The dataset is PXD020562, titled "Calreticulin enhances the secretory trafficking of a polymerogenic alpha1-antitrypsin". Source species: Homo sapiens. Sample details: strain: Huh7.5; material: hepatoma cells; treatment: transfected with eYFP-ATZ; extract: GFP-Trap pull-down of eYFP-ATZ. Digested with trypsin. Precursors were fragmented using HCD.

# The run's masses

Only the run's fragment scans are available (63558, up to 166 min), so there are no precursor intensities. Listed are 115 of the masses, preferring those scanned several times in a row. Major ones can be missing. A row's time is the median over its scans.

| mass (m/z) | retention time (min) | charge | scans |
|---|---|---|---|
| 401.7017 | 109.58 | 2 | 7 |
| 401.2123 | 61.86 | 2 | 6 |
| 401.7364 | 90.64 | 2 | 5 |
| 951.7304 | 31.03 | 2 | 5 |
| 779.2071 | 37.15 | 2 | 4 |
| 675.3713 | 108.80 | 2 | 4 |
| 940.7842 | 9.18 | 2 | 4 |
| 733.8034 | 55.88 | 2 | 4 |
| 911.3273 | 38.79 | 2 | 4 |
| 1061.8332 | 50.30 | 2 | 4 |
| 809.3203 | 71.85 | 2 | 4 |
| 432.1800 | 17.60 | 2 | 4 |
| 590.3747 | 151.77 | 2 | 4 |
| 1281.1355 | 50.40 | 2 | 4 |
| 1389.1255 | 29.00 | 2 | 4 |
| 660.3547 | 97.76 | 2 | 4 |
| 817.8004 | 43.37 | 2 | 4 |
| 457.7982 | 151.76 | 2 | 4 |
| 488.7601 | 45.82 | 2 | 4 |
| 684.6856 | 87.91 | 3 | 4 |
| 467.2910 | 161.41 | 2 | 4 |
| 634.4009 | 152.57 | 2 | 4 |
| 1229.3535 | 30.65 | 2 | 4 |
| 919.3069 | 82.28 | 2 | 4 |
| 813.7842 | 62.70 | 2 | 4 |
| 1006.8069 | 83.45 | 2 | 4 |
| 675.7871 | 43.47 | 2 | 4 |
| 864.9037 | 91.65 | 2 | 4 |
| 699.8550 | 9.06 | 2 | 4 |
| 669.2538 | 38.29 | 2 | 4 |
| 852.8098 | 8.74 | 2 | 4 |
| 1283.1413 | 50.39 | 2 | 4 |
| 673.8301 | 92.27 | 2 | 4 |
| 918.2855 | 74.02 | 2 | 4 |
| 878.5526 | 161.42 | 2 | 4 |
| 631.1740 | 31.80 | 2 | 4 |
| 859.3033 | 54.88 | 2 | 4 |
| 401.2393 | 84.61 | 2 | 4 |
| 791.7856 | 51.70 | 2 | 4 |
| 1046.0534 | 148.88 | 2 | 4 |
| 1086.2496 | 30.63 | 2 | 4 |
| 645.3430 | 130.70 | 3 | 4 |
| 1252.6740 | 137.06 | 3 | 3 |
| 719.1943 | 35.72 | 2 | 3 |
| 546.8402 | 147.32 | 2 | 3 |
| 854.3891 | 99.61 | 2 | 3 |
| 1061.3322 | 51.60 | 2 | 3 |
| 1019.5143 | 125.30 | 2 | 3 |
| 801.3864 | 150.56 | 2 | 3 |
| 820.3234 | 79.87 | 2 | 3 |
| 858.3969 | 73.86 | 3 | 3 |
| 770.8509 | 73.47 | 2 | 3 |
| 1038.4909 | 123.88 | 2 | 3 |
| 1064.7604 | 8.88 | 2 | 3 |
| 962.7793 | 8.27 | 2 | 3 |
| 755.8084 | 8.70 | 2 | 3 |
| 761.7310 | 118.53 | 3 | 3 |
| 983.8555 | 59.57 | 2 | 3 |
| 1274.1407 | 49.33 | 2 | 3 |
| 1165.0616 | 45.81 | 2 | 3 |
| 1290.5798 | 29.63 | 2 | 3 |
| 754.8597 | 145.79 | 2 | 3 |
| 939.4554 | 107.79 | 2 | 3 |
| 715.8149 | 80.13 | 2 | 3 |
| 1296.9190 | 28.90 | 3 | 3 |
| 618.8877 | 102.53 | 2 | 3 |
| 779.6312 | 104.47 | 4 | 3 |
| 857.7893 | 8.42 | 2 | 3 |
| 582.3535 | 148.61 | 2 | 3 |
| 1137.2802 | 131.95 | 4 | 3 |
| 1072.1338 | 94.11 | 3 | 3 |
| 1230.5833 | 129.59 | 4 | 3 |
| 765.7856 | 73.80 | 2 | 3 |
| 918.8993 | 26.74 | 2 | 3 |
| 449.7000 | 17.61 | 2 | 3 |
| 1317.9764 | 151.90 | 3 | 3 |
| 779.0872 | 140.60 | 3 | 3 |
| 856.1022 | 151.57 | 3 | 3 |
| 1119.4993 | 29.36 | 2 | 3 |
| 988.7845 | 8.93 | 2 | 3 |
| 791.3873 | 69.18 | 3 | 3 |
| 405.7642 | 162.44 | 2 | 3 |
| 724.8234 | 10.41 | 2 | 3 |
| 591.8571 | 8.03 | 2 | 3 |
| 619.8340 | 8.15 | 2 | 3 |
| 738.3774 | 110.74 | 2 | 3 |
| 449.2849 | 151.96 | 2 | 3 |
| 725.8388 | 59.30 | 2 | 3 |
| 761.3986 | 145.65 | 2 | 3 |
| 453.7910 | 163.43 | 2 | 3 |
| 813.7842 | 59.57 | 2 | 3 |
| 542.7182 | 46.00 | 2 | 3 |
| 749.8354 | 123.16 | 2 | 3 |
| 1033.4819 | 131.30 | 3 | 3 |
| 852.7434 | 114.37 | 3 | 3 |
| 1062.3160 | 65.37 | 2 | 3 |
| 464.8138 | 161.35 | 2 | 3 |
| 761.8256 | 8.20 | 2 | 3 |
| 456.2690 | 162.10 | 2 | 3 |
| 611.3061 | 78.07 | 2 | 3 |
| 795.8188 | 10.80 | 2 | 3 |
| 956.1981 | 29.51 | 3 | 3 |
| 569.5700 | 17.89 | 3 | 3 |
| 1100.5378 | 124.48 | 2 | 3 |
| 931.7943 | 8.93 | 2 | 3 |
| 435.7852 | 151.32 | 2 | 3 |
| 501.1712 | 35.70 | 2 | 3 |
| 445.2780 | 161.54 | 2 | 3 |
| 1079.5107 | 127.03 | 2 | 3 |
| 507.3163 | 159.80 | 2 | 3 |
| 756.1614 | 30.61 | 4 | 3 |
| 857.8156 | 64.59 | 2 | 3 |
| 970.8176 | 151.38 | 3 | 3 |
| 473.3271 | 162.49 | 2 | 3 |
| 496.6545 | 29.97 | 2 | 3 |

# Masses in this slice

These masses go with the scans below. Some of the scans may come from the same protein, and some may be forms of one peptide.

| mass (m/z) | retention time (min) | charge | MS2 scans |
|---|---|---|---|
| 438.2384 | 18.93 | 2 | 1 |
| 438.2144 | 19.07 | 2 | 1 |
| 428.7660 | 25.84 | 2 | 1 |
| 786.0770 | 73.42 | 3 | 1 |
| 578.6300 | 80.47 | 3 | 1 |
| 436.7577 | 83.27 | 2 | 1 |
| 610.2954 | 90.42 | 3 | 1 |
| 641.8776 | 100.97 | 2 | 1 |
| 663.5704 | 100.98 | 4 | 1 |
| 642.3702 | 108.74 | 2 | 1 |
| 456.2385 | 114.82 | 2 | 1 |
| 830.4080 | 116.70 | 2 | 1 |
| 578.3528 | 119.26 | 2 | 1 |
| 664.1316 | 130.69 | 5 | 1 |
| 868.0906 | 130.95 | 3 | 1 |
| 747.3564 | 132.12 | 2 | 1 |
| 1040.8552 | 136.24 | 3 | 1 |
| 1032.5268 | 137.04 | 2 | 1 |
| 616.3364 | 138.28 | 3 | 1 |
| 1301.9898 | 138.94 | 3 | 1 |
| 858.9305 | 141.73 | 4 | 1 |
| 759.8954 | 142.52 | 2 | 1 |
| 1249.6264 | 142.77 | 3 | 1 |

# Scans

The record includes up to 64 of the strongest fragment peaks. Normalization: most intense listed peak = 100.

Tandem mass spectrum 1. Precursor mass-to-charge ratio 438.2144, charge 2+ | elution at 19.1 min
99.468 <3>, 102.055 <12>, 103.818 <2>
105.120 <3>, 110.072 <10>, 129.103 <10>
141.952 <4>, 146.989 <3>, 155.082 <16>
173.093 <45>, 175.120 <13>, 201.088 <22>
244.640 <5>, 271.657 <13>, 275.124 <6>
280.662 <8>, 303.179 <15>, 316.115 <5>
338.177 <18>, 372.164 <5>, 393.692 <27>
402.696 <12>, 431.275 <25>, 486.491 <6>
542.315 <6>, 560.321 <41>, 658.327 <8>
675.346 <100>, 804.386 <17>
Matches:
  AEDEKQR (confidence 99%)
Labelled peaks: {"y1 +R": 175.120, "y2 +Q": 303.179, "y3 +K": 431.275, "y4 +E": 560.321, "y4²⁺": 280.662, "y5 +D": 675.346, "y5²⁺": 338.177, "y6 +E": 804.386, "y6²⁺": 402.696, "b2 +AE": 201.088, "b3 +D": 316.115, "y4-H2O²⁺": 271.657, "y6-H2O²⁺": 393.692, "a2": 173.093, "Imm-E": 102.055}

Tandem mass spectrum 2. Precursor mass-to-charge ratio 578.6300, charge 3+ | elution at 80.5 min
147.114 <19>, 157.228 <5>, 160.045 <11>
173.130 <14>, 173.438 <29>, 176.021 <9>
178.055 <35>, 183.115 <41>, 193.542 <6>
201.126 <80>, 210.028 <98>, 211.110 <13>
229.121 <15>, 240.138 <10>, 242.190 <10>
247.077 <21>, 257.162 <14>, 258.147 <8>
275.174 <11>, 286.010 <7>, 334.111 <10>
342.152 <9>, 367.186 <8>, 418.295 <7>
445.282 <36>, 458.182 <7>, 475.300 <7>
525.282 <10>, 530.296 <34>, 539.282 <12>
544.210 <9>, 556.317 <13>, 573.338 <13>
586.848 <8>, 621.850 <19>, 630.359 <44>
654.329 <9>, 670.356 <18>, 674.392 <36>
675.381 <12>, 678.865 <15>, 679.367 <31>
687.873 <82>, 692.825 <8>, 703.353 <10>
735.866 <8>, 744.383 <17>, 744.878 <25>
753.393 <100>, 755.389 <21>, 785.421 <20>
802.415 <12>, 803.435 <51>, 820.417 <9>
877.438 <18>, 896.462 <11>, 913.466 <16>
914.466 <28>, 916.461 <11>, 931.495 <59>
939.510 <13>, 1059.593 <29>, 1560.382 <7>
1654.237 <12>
Matches:
  EVMDSLKQETQGLQK (confidence 99%)
Labelled peaks: {"y1 +K": 147.114, "y2 +Q": 275.174, "y4 +GL": 445.282, "y5 +Q": 573.338, "y6 +T": 674.392, "y7 +E": 803.435, "y8 +Q": 931.495, "y9 +K": 1059.593, "y9²⁺": 530.296, "y10²⁺ +L": 586.848, "y11²⁺ +S": 630.359, "y12²⁺ +D": 687.873, "y13²⁺ +M": 753.393, "b2 +EV": 229.121, "y2-H2O": 257.162, "y2-NH3": 258.147, "y5-NH3": 556.317, "y7-H2O": 785.421, "y8-NH3": 914.466, "y11-NH3²⁺": 621.850, "y12-H2O²⁺": 678.865, "y13-H2O²⁺": 744.383, "y13-NH3²⁺": 744.878, "b2-H2O": 211.110, "b3-H2O": 342.152, "b5-H2O": 544.210, "a2": 201.126, "int LK": 242.190, "int MD": 247.077, "int MDS": 334.111}

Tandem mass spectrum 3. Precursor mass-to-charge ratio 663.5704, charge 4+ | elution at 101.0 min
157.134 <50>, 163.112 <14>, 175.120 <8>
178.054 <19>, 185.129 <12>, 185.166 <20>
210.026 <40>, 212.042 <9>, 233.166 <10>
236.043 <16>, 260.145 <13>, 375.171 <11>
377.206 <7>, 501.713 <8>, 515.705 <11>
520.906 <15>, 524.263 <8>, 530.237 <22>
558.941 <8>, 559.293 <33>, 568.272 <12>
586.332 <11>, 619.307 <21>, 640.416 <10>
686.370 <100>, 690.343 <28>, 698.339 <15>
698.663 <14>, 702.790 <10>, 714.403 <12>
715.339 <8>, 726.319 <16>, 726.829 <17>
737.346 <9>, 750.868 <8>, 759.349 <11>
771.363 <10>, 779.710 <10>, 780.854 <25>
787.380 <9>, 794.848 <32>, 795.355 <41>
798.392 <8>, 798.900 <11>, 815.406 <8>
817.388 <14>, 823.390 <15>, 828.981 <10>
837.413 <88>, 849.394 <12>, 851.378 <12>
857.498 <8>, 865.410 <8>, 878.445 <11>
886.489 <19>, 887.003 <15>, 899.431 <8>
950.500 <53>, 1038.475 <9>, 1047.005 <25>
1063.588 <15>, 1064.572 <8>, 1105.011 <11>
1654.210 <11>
Matches: unidentified

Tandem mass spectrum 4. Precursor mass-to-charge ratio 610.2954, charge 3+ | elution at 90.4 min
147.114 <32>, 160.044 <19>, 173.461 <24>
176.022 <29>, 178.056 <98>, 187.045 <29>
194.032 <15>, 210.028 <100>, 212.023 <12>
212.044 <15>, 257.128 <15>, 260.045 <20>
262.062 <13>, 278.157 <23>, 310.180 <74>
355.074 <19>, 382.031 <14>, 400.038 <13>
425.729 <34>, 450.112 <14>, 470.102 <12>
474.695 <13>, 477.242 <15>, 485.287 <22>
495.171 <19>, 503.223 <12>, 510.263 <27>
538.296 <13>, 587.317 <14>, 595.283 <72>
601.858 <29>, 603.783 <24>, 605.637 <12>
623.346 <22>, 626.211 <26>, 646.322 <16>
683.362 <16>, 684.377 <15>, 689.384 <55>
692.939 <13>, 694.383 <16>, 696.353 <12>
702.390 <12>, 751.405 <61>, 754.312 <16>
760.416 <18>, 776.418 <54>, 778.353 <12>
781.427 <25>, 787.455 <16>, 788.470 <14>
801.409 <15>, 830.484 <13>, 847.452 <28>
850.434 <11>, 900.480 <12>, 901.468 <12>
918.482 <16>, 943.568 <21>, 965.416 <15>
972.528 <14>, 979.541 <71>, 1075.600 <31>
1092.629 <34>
Matches: unidentified

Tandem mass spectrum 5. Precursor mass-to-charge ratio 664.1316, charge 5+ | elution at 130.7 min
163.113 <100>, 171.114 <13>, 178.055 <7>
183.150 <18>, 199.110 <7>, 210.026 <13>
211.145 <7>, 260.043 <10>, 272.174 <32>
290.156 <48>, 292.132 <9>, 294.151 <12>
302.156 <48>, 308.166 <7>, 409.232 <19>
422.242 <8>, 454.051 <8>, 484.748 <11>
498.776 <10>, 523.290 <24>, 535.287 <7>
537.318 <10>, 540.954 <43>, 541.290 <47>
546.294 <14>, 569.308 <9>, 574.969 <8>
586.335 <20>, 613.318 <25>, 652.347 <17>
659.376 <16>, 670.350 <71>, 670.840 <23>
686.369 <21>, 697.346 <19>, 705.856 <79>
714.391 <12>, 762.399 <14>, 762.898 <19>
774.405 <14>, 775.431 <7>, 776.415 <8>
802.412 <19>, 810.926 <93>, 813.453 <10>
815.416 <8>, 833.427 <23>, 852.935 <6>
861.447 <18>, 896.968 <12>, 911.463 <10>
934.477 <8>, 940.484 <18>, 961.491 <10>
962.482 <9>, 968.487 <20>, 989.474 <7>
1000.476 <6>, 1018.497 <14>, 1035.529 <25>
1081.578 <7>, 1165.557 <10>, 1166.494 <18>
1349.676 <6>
Matches:
  RFLEDHGLLVTWM(+15.99)NFVSFFQGMN(+0.98)LNKR (confidence 25%)
  RFLEDHGLLVTWM(+15.99)NFVSFFQGMNLN(+0.98)KR (confidence 10%)
  another sequence or form (confidence 65%)
Labelled peaks (best match): {"y6": 776.415, "y7 +G": 833.427, "y8 +Q": 961.491, "y16²⁺": 1018.497, "b4": 546.294, "b8": 968.487, "b8²⁺": 484.748, "b9 +L": 1081.578, "b9²⁺": 541.290}

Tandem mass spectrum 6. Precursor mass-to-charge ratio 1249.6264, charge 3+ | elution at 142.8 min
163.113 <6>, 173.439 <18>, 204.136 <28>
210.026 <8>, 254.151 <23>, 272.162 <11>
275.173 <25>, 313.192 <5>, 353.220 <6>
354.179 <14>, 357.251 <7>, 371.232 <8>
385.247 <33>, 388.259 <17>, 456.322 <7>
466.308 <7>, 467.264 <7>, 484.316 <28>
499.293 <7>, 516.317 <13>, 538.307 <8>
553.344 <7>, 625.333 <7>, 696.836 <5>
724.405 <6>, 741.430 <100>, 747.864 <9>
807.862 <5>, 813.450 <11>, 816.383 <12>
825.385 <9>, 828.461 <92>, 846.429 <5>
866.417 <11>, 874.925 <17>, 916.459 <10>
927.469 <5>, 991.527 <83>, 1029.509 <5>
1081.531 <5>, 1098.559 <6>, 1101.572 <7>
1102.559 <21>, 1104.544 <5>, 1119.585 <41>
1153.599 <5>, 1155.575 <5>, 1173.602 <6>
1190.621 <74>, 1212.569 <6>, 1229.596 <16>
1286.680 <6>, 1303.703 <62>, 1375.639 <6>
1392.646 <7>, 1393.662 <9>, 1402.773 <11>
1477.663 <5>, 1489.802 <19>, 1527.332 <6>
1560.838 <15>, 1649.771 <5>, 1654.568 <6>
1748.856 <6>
Matches:
  ASLLVSNQNGNMYTSSVYGSLASVLAQYSPQQLAGK (confidence 99%)
Labelled peaks: {"y2 +GK": 204.136, "y3 +A": 275.173, "y4 +L": 388.259, "y5 +Q": 516.317, "y7 +PQ": 741.430, "y8 +S": 828.461, "y9 +Y": 991.527, "y10 +Q": 1119.585, "y11 +A": 1190.621, "y12 +L": 1303.703, "y13 +V": 1402.773, "y14 +S": 1489.802, "y15 +A": 1560.838, "b3 +ASL": 272.162, "b4 +L": 385.247, "b5 +V": 484.316, "b8 +SNQ": 813.450, "b11 +NGN": 1098.559, "b12 +M": 1229.596, "y4-NH3": 371.232, "y5-NH3": 499.293, "y7-NH3": 724.405, "y10-H2O": 1101.572, "y10-NH3": 1102.559, "y11-NH3": 1173.602, "y12-NH3": 1286.680, "b3-H2O": 254.151, "b5-H2O": 466.308, "b6-H2O": 553.344, "b11-NH3": 1081.531, "b12-NH3": 1212.569, "b13-NH3": 1375.639, "b16-H2O": 1649.771, "b17-H2O": 1748.856, "a4": 357.251, "a5": 456.322, "int PQQ": 354.179, "int PQQL": 467.264}

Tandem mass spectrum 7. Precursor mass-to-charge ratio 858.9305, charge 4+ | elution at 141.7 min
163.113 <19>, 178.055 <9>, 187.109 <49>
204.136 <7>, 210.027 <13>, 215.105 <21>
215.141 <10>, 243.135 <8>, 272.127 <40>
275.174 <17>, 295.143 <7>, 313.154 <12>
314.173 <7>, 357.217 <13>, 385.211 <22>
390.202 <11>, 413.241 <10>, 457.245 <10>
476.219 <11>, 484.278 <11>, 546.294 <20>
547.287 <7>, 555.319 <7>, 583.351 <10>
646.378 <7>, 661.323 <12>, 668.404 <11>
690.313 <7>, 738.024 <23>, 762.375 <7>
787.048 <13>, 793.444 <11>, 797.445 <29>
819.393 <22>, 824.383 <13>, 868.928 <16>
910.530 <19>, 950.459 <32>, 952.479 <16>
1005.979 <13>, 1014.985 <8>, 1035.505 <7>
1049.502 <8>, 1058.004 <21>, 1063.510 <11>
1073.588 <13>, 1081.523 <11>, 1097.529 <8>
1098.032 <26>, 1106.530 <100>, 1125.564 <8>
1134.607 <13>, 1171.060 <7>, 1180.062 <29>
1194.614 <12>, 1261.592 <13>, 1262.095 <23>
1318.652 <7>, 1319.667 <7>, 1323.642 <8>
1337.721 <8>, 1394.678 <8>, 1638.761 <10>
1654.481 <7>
Matches:
  DVGIVALEIYFPSQYVDQAELEKYDGVDAGK at M+1 (confidence 99%)
Labelled peaks: {"y2 +GK": 204.136, "y3 +A": 275.174, "y4 +D": 390.202, "y6 +GV": 546.294, "y7 +D": 661.323, "y8 +Y": 824.383, "y9 +K": 952.479, "y10 +E": 1081.523, "y11 +L": 1194.614, "y12 +E": 1323.642, "y13 +A": 1394.678, "y15²⁺ +DQ": 819.393, "y16²⁺ +V": 868.928, "y17²⁺ +Y": 950.459, "y19²⁺ +SQ": 1058.004, "y20²⁺ +P": 1106.530, "y20³⁺": 738.024, "y21²⁺ +F": 1180.062, "y21³⁺": 787.048, "y22²⁺ +Y": 1261.592, "b2 +DV": 215.105, "b3 +G": 272.127, "b4 +I": 385.211, "b5 +V": 484.278, "b6 +A": 555.319, "b7 +L": 668.404, "b8 +E": 797.445, "b9 +I": 910.530, "b10 +Y": 1073.588, "y10-H2O": 1063.510, "y18-NH3²⁺": 1005.979, "y19-NH3²⁺": 1049.502, "y20-H2O²⁺": 1097.529, "y20-NH3²⁺": 1098.032, "y21-H2O²⁺": 1171.060, "a2": 187.109, "a4": 357.217, "int LE-CO": 215.141, "int LE": 243.135, "int PSQ-H2O": 295.143, "int PSQ": 313.154, "int ALE": 314.173, "int VALE": 413.241, "int PSQY": 476.219, "int PSQYVD": 690.313, "y22²⁺+i": 1262.095}

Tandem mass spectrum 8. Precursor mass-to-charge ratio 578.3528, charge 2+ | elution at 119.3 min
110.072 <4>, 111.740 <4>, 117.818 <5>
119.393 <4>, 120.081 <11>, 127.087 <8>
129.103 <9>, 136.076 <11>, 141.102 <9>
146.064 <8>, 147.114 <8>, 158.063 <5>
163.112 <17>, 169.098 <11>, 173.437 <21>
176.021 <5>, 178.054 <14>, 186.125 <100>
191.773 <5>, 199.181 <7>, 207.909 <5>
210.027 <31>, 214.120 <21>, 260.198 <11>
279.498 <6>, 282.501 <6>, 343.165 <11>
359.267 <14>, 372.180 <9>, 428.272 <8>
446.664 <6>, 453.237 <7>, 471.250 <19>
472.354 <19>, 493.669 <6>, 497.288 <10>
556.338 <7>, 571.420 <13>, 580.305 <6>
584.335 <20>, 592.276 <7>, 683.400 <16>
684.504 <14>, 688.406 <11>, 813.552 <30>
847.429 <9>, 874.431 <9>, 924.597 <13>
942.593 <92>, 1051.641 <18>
Matches:
  NVEELVIVLK (confidence 99%)
Labelled peaks: {"y1 +K": 147.114, "y2 +L": 260.198, "y3 +V": 359.267, "y4 +I": 472.354, "y5 +V": 571.420, "y6 +L": 684.504, "y7 +E": 813.552, "y8 +E": 942.593, "b2 +NV": 214.120, "b3 +E": 343.165, "y1-H2O": 129.103, "y8-H2O": 924.597, "a2": 186.125, "int EEL": 372.180, "int VEEL": 471.250}

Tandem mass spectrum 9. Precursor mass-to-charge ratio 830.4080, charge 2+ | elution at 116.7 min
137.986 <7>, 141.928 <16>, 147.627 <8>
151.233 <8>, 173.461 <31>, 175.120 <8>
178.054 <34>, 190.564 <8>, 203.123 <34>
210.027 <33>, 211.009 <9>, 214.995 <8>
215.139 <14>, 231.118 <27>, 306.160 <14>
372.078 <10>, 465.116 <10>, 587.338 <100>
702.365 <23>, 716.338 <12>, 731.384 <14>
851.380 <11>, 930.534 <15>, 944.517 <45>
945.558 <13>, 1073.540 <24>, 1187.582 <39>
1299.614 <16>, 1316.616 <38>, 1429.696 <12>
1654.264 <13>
Matches:
  MVIENELEDPAIMR (confidence 99%)
Labelled peaks: {"y1 +R": 175.120, "y2 +M": 306.160, "y5 +PAI": 587.338, "y6 +D": 702.365, "y9 +ELE": 1073.540, "y10 +N": 1187.582, "y11 +E": 1316.616, "y12 +I": 1429.696, "b2 +MV": 231.118, "b6": 716.338, "y11-NH3": 1299.614, "a2": 203.123}

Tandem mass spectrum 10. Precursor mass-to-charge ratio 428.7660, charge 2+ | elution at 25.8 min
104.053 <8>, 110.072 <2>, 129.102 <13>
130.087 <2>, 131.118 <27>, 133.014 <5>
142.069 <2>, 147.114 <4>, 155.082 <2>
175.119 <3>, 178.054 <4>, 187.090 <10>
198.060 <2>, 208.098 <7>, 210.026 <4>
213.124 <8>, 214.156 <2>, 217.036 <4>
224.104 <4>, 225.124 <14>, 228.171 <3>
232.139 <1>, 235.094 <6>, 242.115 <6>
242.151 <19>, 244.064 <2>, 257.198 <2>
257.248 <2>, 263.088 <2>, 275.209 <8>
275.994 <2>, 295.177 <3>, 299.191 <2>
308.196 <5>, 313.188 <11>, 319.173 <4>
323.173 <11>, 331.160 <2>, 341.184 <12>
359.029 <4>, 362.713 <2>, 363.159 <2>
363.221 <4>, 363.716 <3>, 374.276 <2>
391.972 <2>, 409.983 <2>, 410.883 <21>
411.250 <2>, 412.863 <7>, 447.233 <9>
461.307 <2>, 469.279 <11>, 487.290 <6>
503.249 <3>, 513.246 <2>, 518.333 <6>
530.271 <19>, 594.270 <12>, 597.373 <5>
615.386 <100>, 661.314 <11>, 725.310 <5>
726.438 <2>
Matches:
  LQPGSVKK (confidence 99%)
Labelled peaks: {"y1 +K": 147.114, "y2 +K": 275.209, "y3 +V": 374.276, "y4 +S": 461.307, "y5 +G": 518.333, "y6 +P": 615.386, "y6²⁺": 308.196, "b2 +LQ": 242.151, "y1-H2O": 129.102, "y1-NH3": 130.087, "y2-H2O": 257.198, "y6-H2O": 597.373, "y6-H2O²⁺": 299.191, "y7-H2O²⁺": 363.221, "y7-NH3²⁺": 363.716, "b2-NH3": 225.124, "a2": 214.156, "int PGS-H2O": 224.104, "int PGS": 242.115, "int PGSV": 341.184, "int PGSVK": 469.279}
Apparently also in the isolation window: MMM(+15.99)QSGR (2+, m/z 428.68): y1 175.119, b2 263.088, y3 319.173, y4 447.233, y5 594.270, y6 725.310

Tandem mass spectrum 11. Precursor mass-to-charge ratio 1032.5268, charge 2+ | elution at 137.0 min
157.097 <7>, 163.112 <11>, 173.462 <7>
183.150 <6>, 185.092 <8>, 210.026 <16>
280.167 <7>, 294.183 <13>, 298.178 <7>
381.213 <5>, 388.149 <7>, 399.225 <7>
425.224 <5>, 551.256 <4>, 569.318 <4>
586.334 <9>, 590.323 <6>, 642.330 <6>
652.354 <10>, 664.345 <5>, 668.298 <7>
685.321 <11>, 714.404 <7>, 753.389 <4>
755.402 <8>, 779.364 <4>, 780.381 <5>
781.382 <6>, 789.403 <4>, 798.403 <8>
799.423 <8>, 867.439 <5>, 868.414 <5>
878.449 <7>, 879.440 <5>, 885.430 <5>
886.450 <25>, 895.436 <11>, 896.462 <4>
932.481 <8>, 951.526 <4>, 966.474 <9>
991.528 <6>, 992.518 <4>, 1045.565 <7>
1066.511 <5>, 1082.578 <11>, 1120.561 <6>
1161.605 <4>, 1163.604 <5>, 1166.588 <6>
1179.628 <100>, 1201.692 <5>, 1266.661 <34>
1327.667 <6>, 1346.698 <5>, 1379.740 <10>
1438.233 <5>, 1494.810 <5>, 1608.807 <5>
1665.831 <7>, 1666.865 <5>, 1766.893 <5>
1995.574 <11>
Matches:
  SPITGNDLSPPVSFNLMFK (confidence 99%)
Labelled peaks: {"y2 +FK": 294.183, "y3 +M": 425.224, "y5 +NL": 652.354, "y6 +F": 799.423, "y7 +S": 886.450, "y9 +PV": 1082.578, "y10 +P": 1179.628, "y10²⁺": 590.323, "y11 +S": 1266.661, "y12 +L": 1379.740, "y14 +ND": 1608.807, "y15 +G": 1665.831, "y16 +T": 1766.893, "b2 +SP": 185.092, "b3 +I": 298.178, "b4 +T": 399.225, "b7 +GND": 685.321, "b8 +L": 798.403, "b9 +S": 885.430, "y10-H2O": 1161.605, "b3-H2O": 280.167, "b4-H2O": 381.213, "b7-NH3": 668.298, "b8-H2O": 780.381, "b8-NH3": 781.382, "b9-NH3": 868.414, "a2": 157.097, "int TGND": 388.149, "int PPVSFN": 642.330}

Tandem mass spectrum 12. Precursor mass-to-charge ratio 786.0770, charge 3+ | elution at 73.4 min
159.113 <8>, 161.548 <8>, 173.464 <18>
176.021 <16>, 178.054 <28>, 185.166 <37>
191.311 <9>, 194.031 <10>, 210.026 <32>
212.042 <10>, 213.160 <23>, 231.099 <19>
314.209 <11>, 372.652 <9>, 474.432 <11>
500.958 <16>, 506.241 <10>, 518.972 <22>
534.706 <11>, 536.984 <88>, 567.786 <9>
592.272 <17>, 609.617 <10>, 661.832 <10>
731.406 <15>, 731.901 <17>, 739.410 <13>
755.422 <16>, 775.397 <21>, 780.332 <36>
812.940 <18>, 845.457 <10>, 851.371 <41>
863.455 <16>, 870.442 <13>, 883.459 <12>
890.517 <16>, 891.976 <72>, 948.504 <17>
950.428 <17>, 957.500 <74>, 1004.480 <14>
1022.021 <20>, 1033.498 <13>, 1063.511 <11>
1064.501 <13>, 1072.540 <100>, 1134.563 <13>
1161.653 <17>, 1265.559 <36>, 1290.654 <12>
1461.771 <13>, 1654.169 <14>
Matches:
  LVTEMGTYATQSALSSSRPTKK (confidence 90%)
Labelled peaks: {"y8": 890.517, "y11 +SAL": 1161.653, "y14²⁺ +ATQ": 731.406, "y15²⁺ +Y": 812.940, "y16²⁺ +T": 863.455, "y17²⁺ +G": 891.976, "y18²⁺ +M": 957.500, "y19²⁺ +E": 1022.021, "y20²⁺ +T": 1072.540, "b2 +LV": 213.160, "b3 +T": 314.209, "y17-NH3²⁺": 883.459, "y18-H2O²⁺": 948.504, "b12-NH3": 1265.559, "a2": 185.166, "int TE": 231.099}

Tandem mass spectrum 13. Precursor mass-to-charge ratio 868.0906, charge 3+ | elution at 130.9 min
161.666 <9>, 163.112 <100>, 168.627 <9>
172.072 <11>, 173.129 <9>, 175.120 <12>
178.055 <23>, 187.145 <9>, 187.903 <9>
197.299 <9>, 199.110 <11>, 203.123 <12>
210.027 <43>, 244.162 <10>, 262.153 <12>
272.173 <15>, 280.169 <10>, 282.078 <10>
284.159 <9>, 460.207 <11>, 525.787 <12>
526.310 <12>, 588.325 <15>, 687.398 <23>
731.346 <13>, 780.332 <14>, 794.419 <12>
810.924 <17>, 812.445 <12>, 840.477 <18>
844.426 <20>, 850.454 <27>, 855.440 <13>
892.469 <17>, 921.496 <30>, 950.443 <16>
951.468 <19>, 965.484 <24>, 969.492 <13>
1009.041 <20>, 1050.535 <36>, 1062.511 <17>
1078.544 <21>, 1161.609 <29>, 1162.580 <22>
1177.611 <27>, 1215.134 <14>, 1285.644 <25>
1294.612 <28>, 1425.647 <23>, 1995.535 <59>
Matches:
  GPPLREGEELVMDEEAYVLYHR (confidence 90%)
Labelled peaks: {"y1 +R": 175.120, "y4 +LYH": 588.325, "y5 +V": 687.398, "y6 +Y": 850.454, "y7 +A": 921.496, "y8 +E": 1050.535, "y10 +DE": 1294.612, "y11 +M": 1425.647, "b9": 965.484, "b10 +L": 1078.544, "b11 +V": 1177.611}

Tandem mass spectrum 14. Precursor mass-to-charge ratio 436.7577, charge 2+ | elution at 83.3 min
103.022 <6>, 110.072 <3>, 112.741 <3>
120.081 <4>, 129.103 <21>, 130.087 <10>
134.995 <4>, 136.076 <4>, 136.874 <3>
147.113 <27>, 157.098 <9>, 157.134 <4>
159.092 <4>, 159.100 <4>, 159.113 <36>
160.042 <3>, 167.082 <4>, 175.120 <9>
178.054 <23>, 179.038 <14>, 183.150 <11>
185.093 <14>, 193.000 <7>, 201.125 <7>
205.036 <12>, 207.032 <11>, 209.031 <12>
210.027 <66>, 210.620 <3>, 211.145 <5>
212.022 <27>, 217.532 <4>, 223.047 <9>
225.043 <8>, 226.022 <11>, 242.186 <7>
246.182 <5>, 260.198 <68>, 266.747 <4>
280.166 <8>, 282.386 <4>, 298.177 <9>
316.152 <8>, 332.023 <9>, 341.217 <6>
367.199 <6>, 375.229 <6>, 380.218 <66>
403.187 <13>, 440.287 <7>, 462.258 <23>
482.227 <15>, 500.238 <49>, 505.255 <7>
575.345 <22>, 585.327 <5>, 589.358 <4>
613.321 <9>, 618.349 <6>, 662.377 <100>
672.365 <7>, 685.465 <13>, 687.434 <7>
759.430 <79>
Matches:
  IPSISDLK (confidence 99%)
Labelled peaks: {"y1 +K": 147.113, "y2 +L": 260.198, "y3 +D": 375.229, "y4 +S": 462.258, "y5 +I": 575.345, "y6 +S": 662.377, "y7 +P": 759.430, "y7²⁺": 380.218, "b2 +IP": 211.145, "b3 +S": 298.177, "b6 +ISD": 613.321, "y1-H2O": 129.103, "y1-NH3": 130.087, "y2-H2O": 242.186, "b3-H2O": 280.166, "a2": 183.150, "a6": 585.327, "int PS-CO": 157.098, "int PS-H2O": 167.082, "int PS": 185.093, "int SI": 201.125, "int ISD": 316.152, "int SISD": 403.187, "int PSISD": 500.238}

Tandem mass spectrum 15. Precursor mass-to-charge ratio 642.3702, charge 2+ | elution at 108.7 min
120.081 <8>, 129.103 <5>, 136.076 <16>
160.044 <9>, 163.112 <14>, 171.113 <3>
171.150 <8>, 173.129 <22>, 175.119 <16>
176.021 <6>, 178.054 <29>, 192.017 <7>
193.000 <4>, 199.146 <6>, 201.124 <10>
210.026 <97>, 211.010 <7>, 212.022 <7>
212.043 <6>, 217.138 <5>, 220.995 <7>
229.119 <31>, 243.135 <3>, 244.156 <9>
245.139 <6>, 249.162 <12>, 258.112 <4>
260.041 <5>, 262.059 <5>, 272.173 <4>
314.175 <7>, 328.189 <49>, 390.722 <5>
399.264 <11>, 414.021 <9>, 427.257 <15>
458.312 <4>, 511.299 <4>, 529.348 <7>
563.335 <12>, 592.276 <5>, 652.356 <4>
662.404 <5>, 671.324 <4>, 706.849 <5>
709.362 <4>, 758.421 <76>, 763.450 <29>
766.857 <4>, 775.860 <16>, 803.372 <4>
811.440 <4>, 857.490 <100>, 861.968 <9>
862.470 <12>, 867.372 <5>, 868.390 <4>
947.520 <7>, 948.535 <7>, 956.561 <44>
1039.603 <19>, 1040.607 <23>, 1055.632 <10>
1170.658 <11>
Matches:
  IDVVVNN(+0.98)AGILR (confidence 50%)
  IDVVVN(+0.98)NAGILR (confidence 50%)
Labelled peaks (best match): {"y1 +R": 175.119, "y4 +GIL": 458.312, "y5 +A": 529.348, "y7 +NN(+0.98)": 758.421, "y8 +V": 857.490, "y9 +V": 956.561, "y10 +V": 1055.632, "y11 +D": 1170.658, "b2 +ID": 229.119, "b3 +V": 328.189, "b4 +V": 427.257, "y6-NH3²⁺": 314.175, "a2": 201.124, "a4": 399.264, "int GI": 171.113, "int VV-CO": 171.150, "int VV": 199.146}

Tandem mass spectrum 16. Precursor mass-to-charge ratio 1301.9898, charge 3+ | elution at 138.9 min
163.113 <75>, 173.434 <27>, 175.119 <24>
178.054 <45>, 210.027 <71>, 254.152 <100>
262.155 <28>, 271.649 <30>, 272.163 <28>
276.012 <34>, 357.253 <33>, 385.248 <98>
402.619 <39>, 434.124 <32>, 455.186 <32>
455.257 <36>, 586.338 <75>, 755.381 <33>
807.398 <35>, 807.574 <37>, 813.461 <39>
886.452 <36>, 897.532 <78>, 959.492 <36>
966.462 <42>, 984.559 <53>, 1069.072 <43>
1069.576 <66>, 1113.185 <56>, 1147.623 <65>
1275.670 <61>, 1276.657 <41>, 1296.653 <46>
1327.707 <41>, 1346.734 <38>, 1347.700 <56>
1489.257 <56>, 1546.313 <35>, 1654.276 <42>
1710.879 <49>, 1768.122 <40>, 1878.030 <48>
Matches:
  ASLLVSNQNGN(+0.98)MYTSSVYGSLASVLAQYSPQQLAGKR (confidence 40%)
  ASLLVSNQN(+0.98)GNMYTSSVYGSLASVLAQYSPQQLAGKR (confidence 25%)
  ASLLVSNQNGNMYTSSVYGSLASVLAQ(+0.98)YSPQQLAGKR (confidence 15%)
  another sequence or form (confidence 20%)
Labelled peaks (best match): {"y1 +R": 175.119, "y8": 897.532, "y9 +S": 984.559, "y10 +Y": 1147.623, "y11 +Q": 1275.670, "y12 +A": 1346.734, "y20²⁺": 1069.072, "y28²⁺": 1489.257, "b3 +ASL": 272.163, "b4 +L": 385.248, "b8": 813.461, "b3-H2O": 254.152, "a4": 357.253, "y20²⁺+i": 1069.576}

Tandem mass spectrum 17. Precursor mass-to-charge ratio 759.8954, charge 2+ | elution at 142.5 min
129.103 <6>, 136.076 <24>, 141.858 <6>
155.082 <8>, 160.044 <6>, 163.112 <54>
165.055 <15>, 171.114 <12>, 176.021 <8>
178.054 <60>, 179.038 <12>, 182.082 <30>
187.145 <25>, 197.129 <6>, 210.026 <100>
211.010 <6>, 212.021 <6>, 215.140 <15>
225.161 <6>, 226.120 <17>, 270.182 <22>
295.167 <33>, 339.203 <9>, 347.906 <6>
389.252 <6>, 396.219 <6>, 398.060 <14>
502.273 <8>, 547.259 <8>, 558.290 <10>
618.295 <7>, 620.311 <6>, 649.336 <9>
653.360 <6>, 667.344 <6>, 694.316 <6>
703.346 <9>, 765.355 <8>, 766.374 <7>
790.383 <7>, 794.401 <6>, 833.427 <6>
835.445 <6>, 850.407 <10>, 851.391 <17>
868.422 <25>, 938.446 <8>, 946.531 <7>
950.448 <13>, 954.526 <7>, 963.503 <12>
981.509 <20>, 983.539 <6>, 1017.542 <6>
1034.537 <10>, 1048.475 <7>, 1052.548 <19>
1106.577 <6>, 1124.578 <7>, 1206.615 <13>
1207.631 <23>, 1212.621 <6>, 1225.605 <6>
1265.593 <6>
Matches:
  IGVFSYGSGLAATLY (confidence 99%)
Labelled peaks: {"y1 +Y": 182.082, "y2 +L": 295.167, "y3 +T": 396.219, "b2 +IG": 171.114, "b3 +V": 270.182, "b6 +FSY": 667.344, "b9 +GSG": 868.422, "b10 +L": 981.509, "b11 +A": 1052.548, "b6-H2O": 649.336, "b9-H2O": 850.407, "b10-H2O": 963.503, "b11-H2O": 1034.537, "b13-H2O": 1206.615, "Imm-Y": 136.076}

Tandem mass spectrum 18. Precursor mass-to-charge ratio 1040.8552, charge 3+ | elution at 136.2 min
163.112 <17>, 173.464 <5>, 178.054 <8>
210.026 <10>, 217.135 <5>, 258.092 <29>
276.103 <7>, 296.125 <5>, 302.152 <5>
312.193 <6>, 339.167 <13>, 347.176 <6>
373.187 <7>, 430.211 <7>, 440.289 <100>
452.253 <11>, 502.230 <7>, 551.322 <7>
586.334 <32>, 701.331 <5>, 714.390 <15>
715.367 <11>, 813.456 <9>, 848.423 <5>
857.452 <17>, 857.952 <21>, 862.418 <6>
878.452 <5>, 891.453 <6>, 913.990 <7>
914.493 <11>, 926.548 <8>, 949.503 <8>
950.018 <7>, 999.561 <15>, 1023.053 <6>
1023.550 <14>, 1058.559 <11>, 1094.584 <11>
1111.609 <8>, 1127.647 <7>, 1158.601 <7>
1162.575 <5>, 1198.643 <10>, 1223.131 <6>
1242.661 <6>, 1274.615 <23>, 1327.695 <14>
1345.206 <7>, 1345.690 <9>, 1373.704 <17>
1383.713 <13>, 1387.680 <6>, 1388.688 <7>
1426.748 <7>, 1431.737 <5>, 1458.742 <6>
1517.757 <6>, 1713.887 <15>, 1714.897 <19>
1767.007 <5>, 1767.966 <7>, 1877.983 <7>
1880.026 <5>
Matches:
  GSMVGPFQEAAFALPVSGMDKPVFTDPPVK at M+1 (confidence 50%)
  GSMVGPFQ(+0.98)EAAFALPVSGMDKPVFTDPPVK (confidence 35%)
Labelled peaks (best match): {"y4": 440.289, "y9": 999.561, "y10 +K": 1127.647, "y11 +D": 1242.661, "y12 +M": 1373.704, "y14 +SG": 1517.757, "y16 +PV": 1713.887, "y16²⁺": 857.452, "y17²⁺ +L": 913.990, "y18²⁺ +A": 949.503, "y19²⁺ +F": 1023.053, "y20²⁺ +A": 1058.559, "y22²⁺ +EA": 1158.601, "b3 +GSM": 276.103, "y18-H2O": 1880.026, "b3-H2O": 258.092, "b14-H2O": 1388.688, "b25-NH3²⁺": 1274.615, "int GPF": 302.152, "int PFQ": 373.187, "int GPFQ": 430.211, "int PFQE": 502.230, "y16²⁺+i": 857.952, "y17²⁺+i": 914.493, "y19²⁺+i": 1023.550, "y16+i": 1714.897}

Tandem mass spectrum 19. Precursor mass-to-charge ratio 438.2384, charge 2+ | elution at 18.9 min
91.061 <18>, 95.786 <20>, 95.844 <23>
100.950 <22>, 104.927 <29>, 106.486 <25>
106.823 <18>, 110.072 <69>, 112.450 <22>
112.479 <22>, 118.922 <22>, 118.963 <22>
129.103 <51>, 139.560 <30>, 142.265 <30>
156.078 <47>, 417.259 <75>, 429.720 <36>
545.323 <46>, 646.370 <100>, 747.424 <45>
Matches:
  AGTTQGGKR (confidence 99%)
Labelled peaks: {"y4": 417.259, "y5 +Q": 545.323, "y6 +T": 646.370, "y7 +T": 747.424, "precursor-NH3²⁺": 429.720}

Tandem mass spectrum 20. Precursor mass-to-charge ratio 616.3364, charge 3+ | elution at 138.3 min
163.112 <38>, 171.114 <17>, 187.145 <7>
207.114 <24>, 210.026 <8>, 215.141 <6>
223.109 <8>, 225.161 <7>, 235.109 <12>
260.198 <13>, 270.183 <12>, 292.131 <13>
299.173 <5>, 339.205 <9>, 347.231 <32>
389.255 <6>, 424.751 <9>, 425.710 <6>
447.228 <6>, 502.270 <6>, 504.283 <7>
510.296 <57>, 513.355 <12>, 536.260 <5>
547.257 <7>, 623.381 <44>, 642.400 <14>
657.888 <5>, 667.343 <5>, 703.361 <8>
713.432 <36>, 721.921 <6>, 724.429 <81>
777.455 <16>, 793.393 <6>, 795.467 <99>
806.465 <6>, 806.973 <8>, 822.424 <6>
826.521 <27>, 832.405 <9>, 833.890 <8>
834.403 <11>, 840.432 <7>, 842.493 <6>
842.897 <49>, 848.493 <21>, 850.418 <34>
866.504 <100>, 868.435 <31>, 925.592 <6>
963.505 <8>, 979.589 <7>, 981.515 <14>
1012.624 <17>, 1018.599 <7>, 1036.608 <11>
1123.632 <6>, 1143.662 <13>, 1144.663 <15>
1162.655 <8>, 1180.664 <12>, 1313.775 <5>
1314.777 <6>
Relative to scan 17, the neutral mass is about 328.21 Da heavier. The peaks in common include scan 17's b2, b3, b6 and b10. Moved by the same mass: that scan's y1 to 510.296 (y4 here), y2 to 623.381 (y5 here), y3 to 724.429 (y6 here).
Matches:
  IGVFSYGSGLAATLYSLK (confidence 99%)
Labelled peaks: {"y2 +LK": 260.198, "y3 +S": 347.231, "y4 +Y": 510.296, "y5 +L": 623.381, "y6 +T": 724.429, "y7 +A": 795.467, "y8 +A": 866.504, "y9 +L": 979.589, "y10 +G": 1036.608, "y12 +GS": 1180.664, "b2 +IG": 171.114, "b3 +V": 270.183, "b5 +FS": 504.283, "b6 +Y": 667.343, "b10": 981.515, "y7-H2O": 777.455, "y8-H2O": 848.493, "y8-H2O²⁺": 424.751, "y10-H2O": 1018.599, "y12-H2O": 1162.655, "b8-H2O": 793.393, "b9-H2O": 850.418, "b10-H2O": 963.505, "int TL-CO": 187.145, "int FS-CO": 207.114, "int TL": 215.141, "int FS": 235.109}

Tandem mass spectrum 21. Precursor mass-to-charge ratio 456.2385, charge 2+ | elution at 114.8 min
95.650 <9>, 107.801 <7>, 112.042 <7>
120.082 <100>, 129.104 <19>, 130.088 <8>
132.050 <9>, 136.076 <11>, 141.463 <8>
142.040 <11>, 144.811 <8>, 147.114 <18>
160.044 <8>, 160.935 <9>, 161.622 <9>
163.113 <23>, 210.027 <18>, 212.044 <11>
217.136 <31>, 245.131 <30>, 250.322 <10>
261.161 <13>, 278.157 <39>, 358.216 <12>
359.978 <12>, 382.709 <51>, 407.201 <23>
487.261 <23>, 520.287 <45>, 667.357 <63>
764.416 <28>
Matches:
  FPFLEMK (confidence 99%)
Labelled peaks: {"y1 +K": 147.114, "y2 +M": 278.157, "y3 +E": 407.201, "y4 +L": 520.287, "y5 +F": 667.357, "y6 +P": 764.416, "y6²⁺": 382.709, "b2 +FP": 245.131, "y1-H2O": 129.104, "y1-NH3": 130.088, "a2": 217.136, "int FL": 261.161, "int PFL": 358.216, "int PFLE": 487.261, "Imm-F": 120.082}

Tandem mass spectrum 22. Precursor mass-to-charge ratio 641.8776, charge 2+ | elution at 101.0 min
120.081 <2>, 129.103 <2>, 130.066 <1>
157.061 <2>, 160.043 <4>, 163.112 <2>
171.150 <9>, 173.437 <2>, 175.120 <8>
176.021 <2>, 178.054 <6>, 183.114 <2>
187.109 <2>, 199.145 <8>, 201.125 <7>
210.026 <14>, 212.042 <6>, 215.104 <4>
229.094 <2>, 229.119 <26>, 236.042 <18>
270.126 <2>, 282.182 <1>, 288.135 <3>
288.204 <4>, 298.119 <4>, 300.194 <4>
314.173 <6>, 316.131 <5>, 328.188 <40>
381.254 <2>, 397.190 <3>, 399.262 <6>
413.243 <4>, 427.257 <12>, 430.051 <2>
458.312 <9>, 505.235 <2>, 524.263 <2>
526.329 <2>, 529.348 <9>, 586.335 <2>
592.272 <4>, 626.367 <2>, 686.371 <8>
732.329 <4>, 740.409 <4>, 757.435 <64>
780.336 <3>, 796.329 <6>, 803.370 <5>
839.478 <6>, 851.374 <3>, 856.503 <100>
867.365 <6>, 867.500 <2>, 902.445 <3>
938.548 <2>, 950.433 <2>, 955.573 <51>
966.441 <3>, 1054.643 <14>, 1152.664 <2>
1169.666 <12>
Matches:
  IDVVVNNAGILR (confidence 99%)
Labelled peaks: {"y1 +R": 175.120, "y2 +L": 288.204, "y4 +GI": 458.312, "y5 +A": 529.348, "y7 +NN": 757.435, "y8 +V": 856.503, "y9 +V": 955.573, "y10 +V": 1054.643, "y11 +D": 1169.666, "b2 +ID": 229.119, "b3 +V": 328.188, "b4 +V": 427.257, "b5 +V": 526.329, "y6-NH3": 626.367, "y7-NH3": 740.409, "y8-NH3": 839.478, "y9-NH3": 938.548, "a2": 201.125, "a3": 300.194, "a4": 399.262, "int VV-CO": 171.150, "int DV-CO": 187.109, "int VV": 199.145, "int DV": 215.104, "int NN": 229.094, "int DVV": 314.173, "int DVVV": 413.243}

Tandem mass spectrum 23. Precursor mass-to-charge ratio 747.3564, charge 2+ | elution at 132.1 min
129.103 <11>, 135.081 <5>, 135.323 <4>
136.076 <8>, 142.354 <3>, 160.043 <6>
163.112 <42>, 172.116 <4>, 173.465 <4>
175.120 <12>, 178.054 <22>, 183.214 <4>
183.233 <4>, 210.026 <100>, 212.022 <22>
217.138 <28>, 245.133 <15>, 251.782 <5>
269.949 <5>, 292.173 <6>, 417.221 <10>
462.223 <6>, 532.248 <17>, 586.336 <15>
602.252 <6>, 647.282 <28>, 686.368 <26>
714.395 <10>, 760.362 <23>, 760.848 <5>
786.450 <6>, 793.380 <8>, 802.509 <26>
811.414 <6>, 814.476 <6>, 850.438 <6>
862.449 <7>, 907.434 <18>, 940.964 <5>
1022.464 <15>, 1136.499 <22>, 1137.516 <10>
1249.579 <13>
Matches:
  MLLNDFLN(+0.98)DQNR (confidence 99%)
Labelled peaks: {"y1 +R": 175.120, "y3 +QN": 417.221, "y4 +D": 532.248, "y5 +N(+0.98)": 647.282, "y6 +L": 760.362, "y7 +F": 907.434, "y8 +D": 1022.464, "y9 +N": 1136.499, "y10 +L": 1249.579, "b2 +ML": 245.133, "a2": 217.138}

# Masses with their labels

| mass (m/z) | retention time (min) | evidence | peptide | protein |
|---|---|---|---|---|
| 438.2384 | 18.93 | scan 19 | AGTTQGGKR | HUWE1 |
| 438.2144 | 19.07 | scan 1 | AEDEKQR | HSPA8 |
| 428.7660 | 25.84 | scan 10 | LQPGSVKK | CNN3 (or a close relative) |
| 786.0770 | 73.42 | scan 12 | LVTEMGTYATQSALSSSRPTKK | COPB1 |
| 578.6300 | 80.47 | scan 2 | EVMDSLKQETQGLQK | SMC4 |
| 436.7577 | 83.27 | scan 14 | IPSISDLK | GFM1 |
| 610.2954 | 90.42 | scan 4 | unassigned | - |
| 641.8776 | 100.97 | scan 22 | IDVVVNNAGILR | HSD17B4 |
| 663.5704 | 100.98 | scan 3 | unassigned | - |
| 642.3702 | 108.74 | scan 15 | IDVVVNN(+0.98)AGILR (site uncertain) | HSD17B4 |
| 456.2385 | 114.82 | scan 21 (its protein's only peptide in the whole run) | FPFLEMK | SULT1C4 (rests on one peptide) |
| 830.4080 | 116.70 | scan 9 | MVIENELEDPAIMR | PATL1 |
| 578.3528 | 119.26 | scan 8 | NVEELVIVLK | COPB1 |
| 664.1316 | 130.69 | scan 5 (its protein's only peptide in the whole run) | RFLEDHGLLVTWM(+15.99)NFVSFFQGMN(+0.98)LNKR (only a guess) | UBR3, if the peptide is right (rests on one peptide) |
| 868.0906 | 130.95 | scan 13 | GPPLREGEELVMDEEAYVLYHR | GRWD1 |
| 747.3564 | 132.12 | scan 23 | MLLNDFLN(+0.98)DQNR | HMGCS1 |
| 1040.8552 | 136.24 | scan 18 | GSMVGPFQEAAFALPVSGMDKPVFTDPPVK at M+1 (uncertain) | PIN4 |
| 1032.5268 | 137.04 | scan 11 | SPITGNDLSPPVSFNLMFK | GARS1 |
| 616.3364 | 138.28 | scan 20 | IGVFSYGSGLAATLYSLK | HMGCS1 |
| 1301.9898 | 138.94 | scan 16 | ASLLVSNQNGN(+0.98)MYTSSVYGSLASVLAQYSPQQLAGKR (only a guess) | HMGCS1, if the peptide is right |
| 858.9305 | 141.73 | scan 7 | DVGIVALEIYFPSQYVDQAELEKYDGVDAGK at M+1 | HMGCS1 |
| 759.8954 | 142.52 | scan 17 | IGVFSYGSGLAATLY | HMGCS1 |
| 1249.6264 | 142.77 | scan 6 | ASLLVSNQNGNMYTSSVYGSLASVLAQYSPQQLAGK | HMGCS1 |

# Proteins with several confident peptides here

- Scans 6, 7, 17, 20 and 23: 5 peptides of Hydroxymethylglutaryl-CoA synthase, cytoplasmic (HMGCS1, Q01581). These scans cover residues 16-46, 278-289, 333-368 and 370-387 of its 520 residues. Scan 16 may belong here too.
- Scans 8 and 12: 2 peptides of Coatomer subunit beta (COPB1, P53618). These scans cover residues 352-361 and 514-535 of its 953 residues.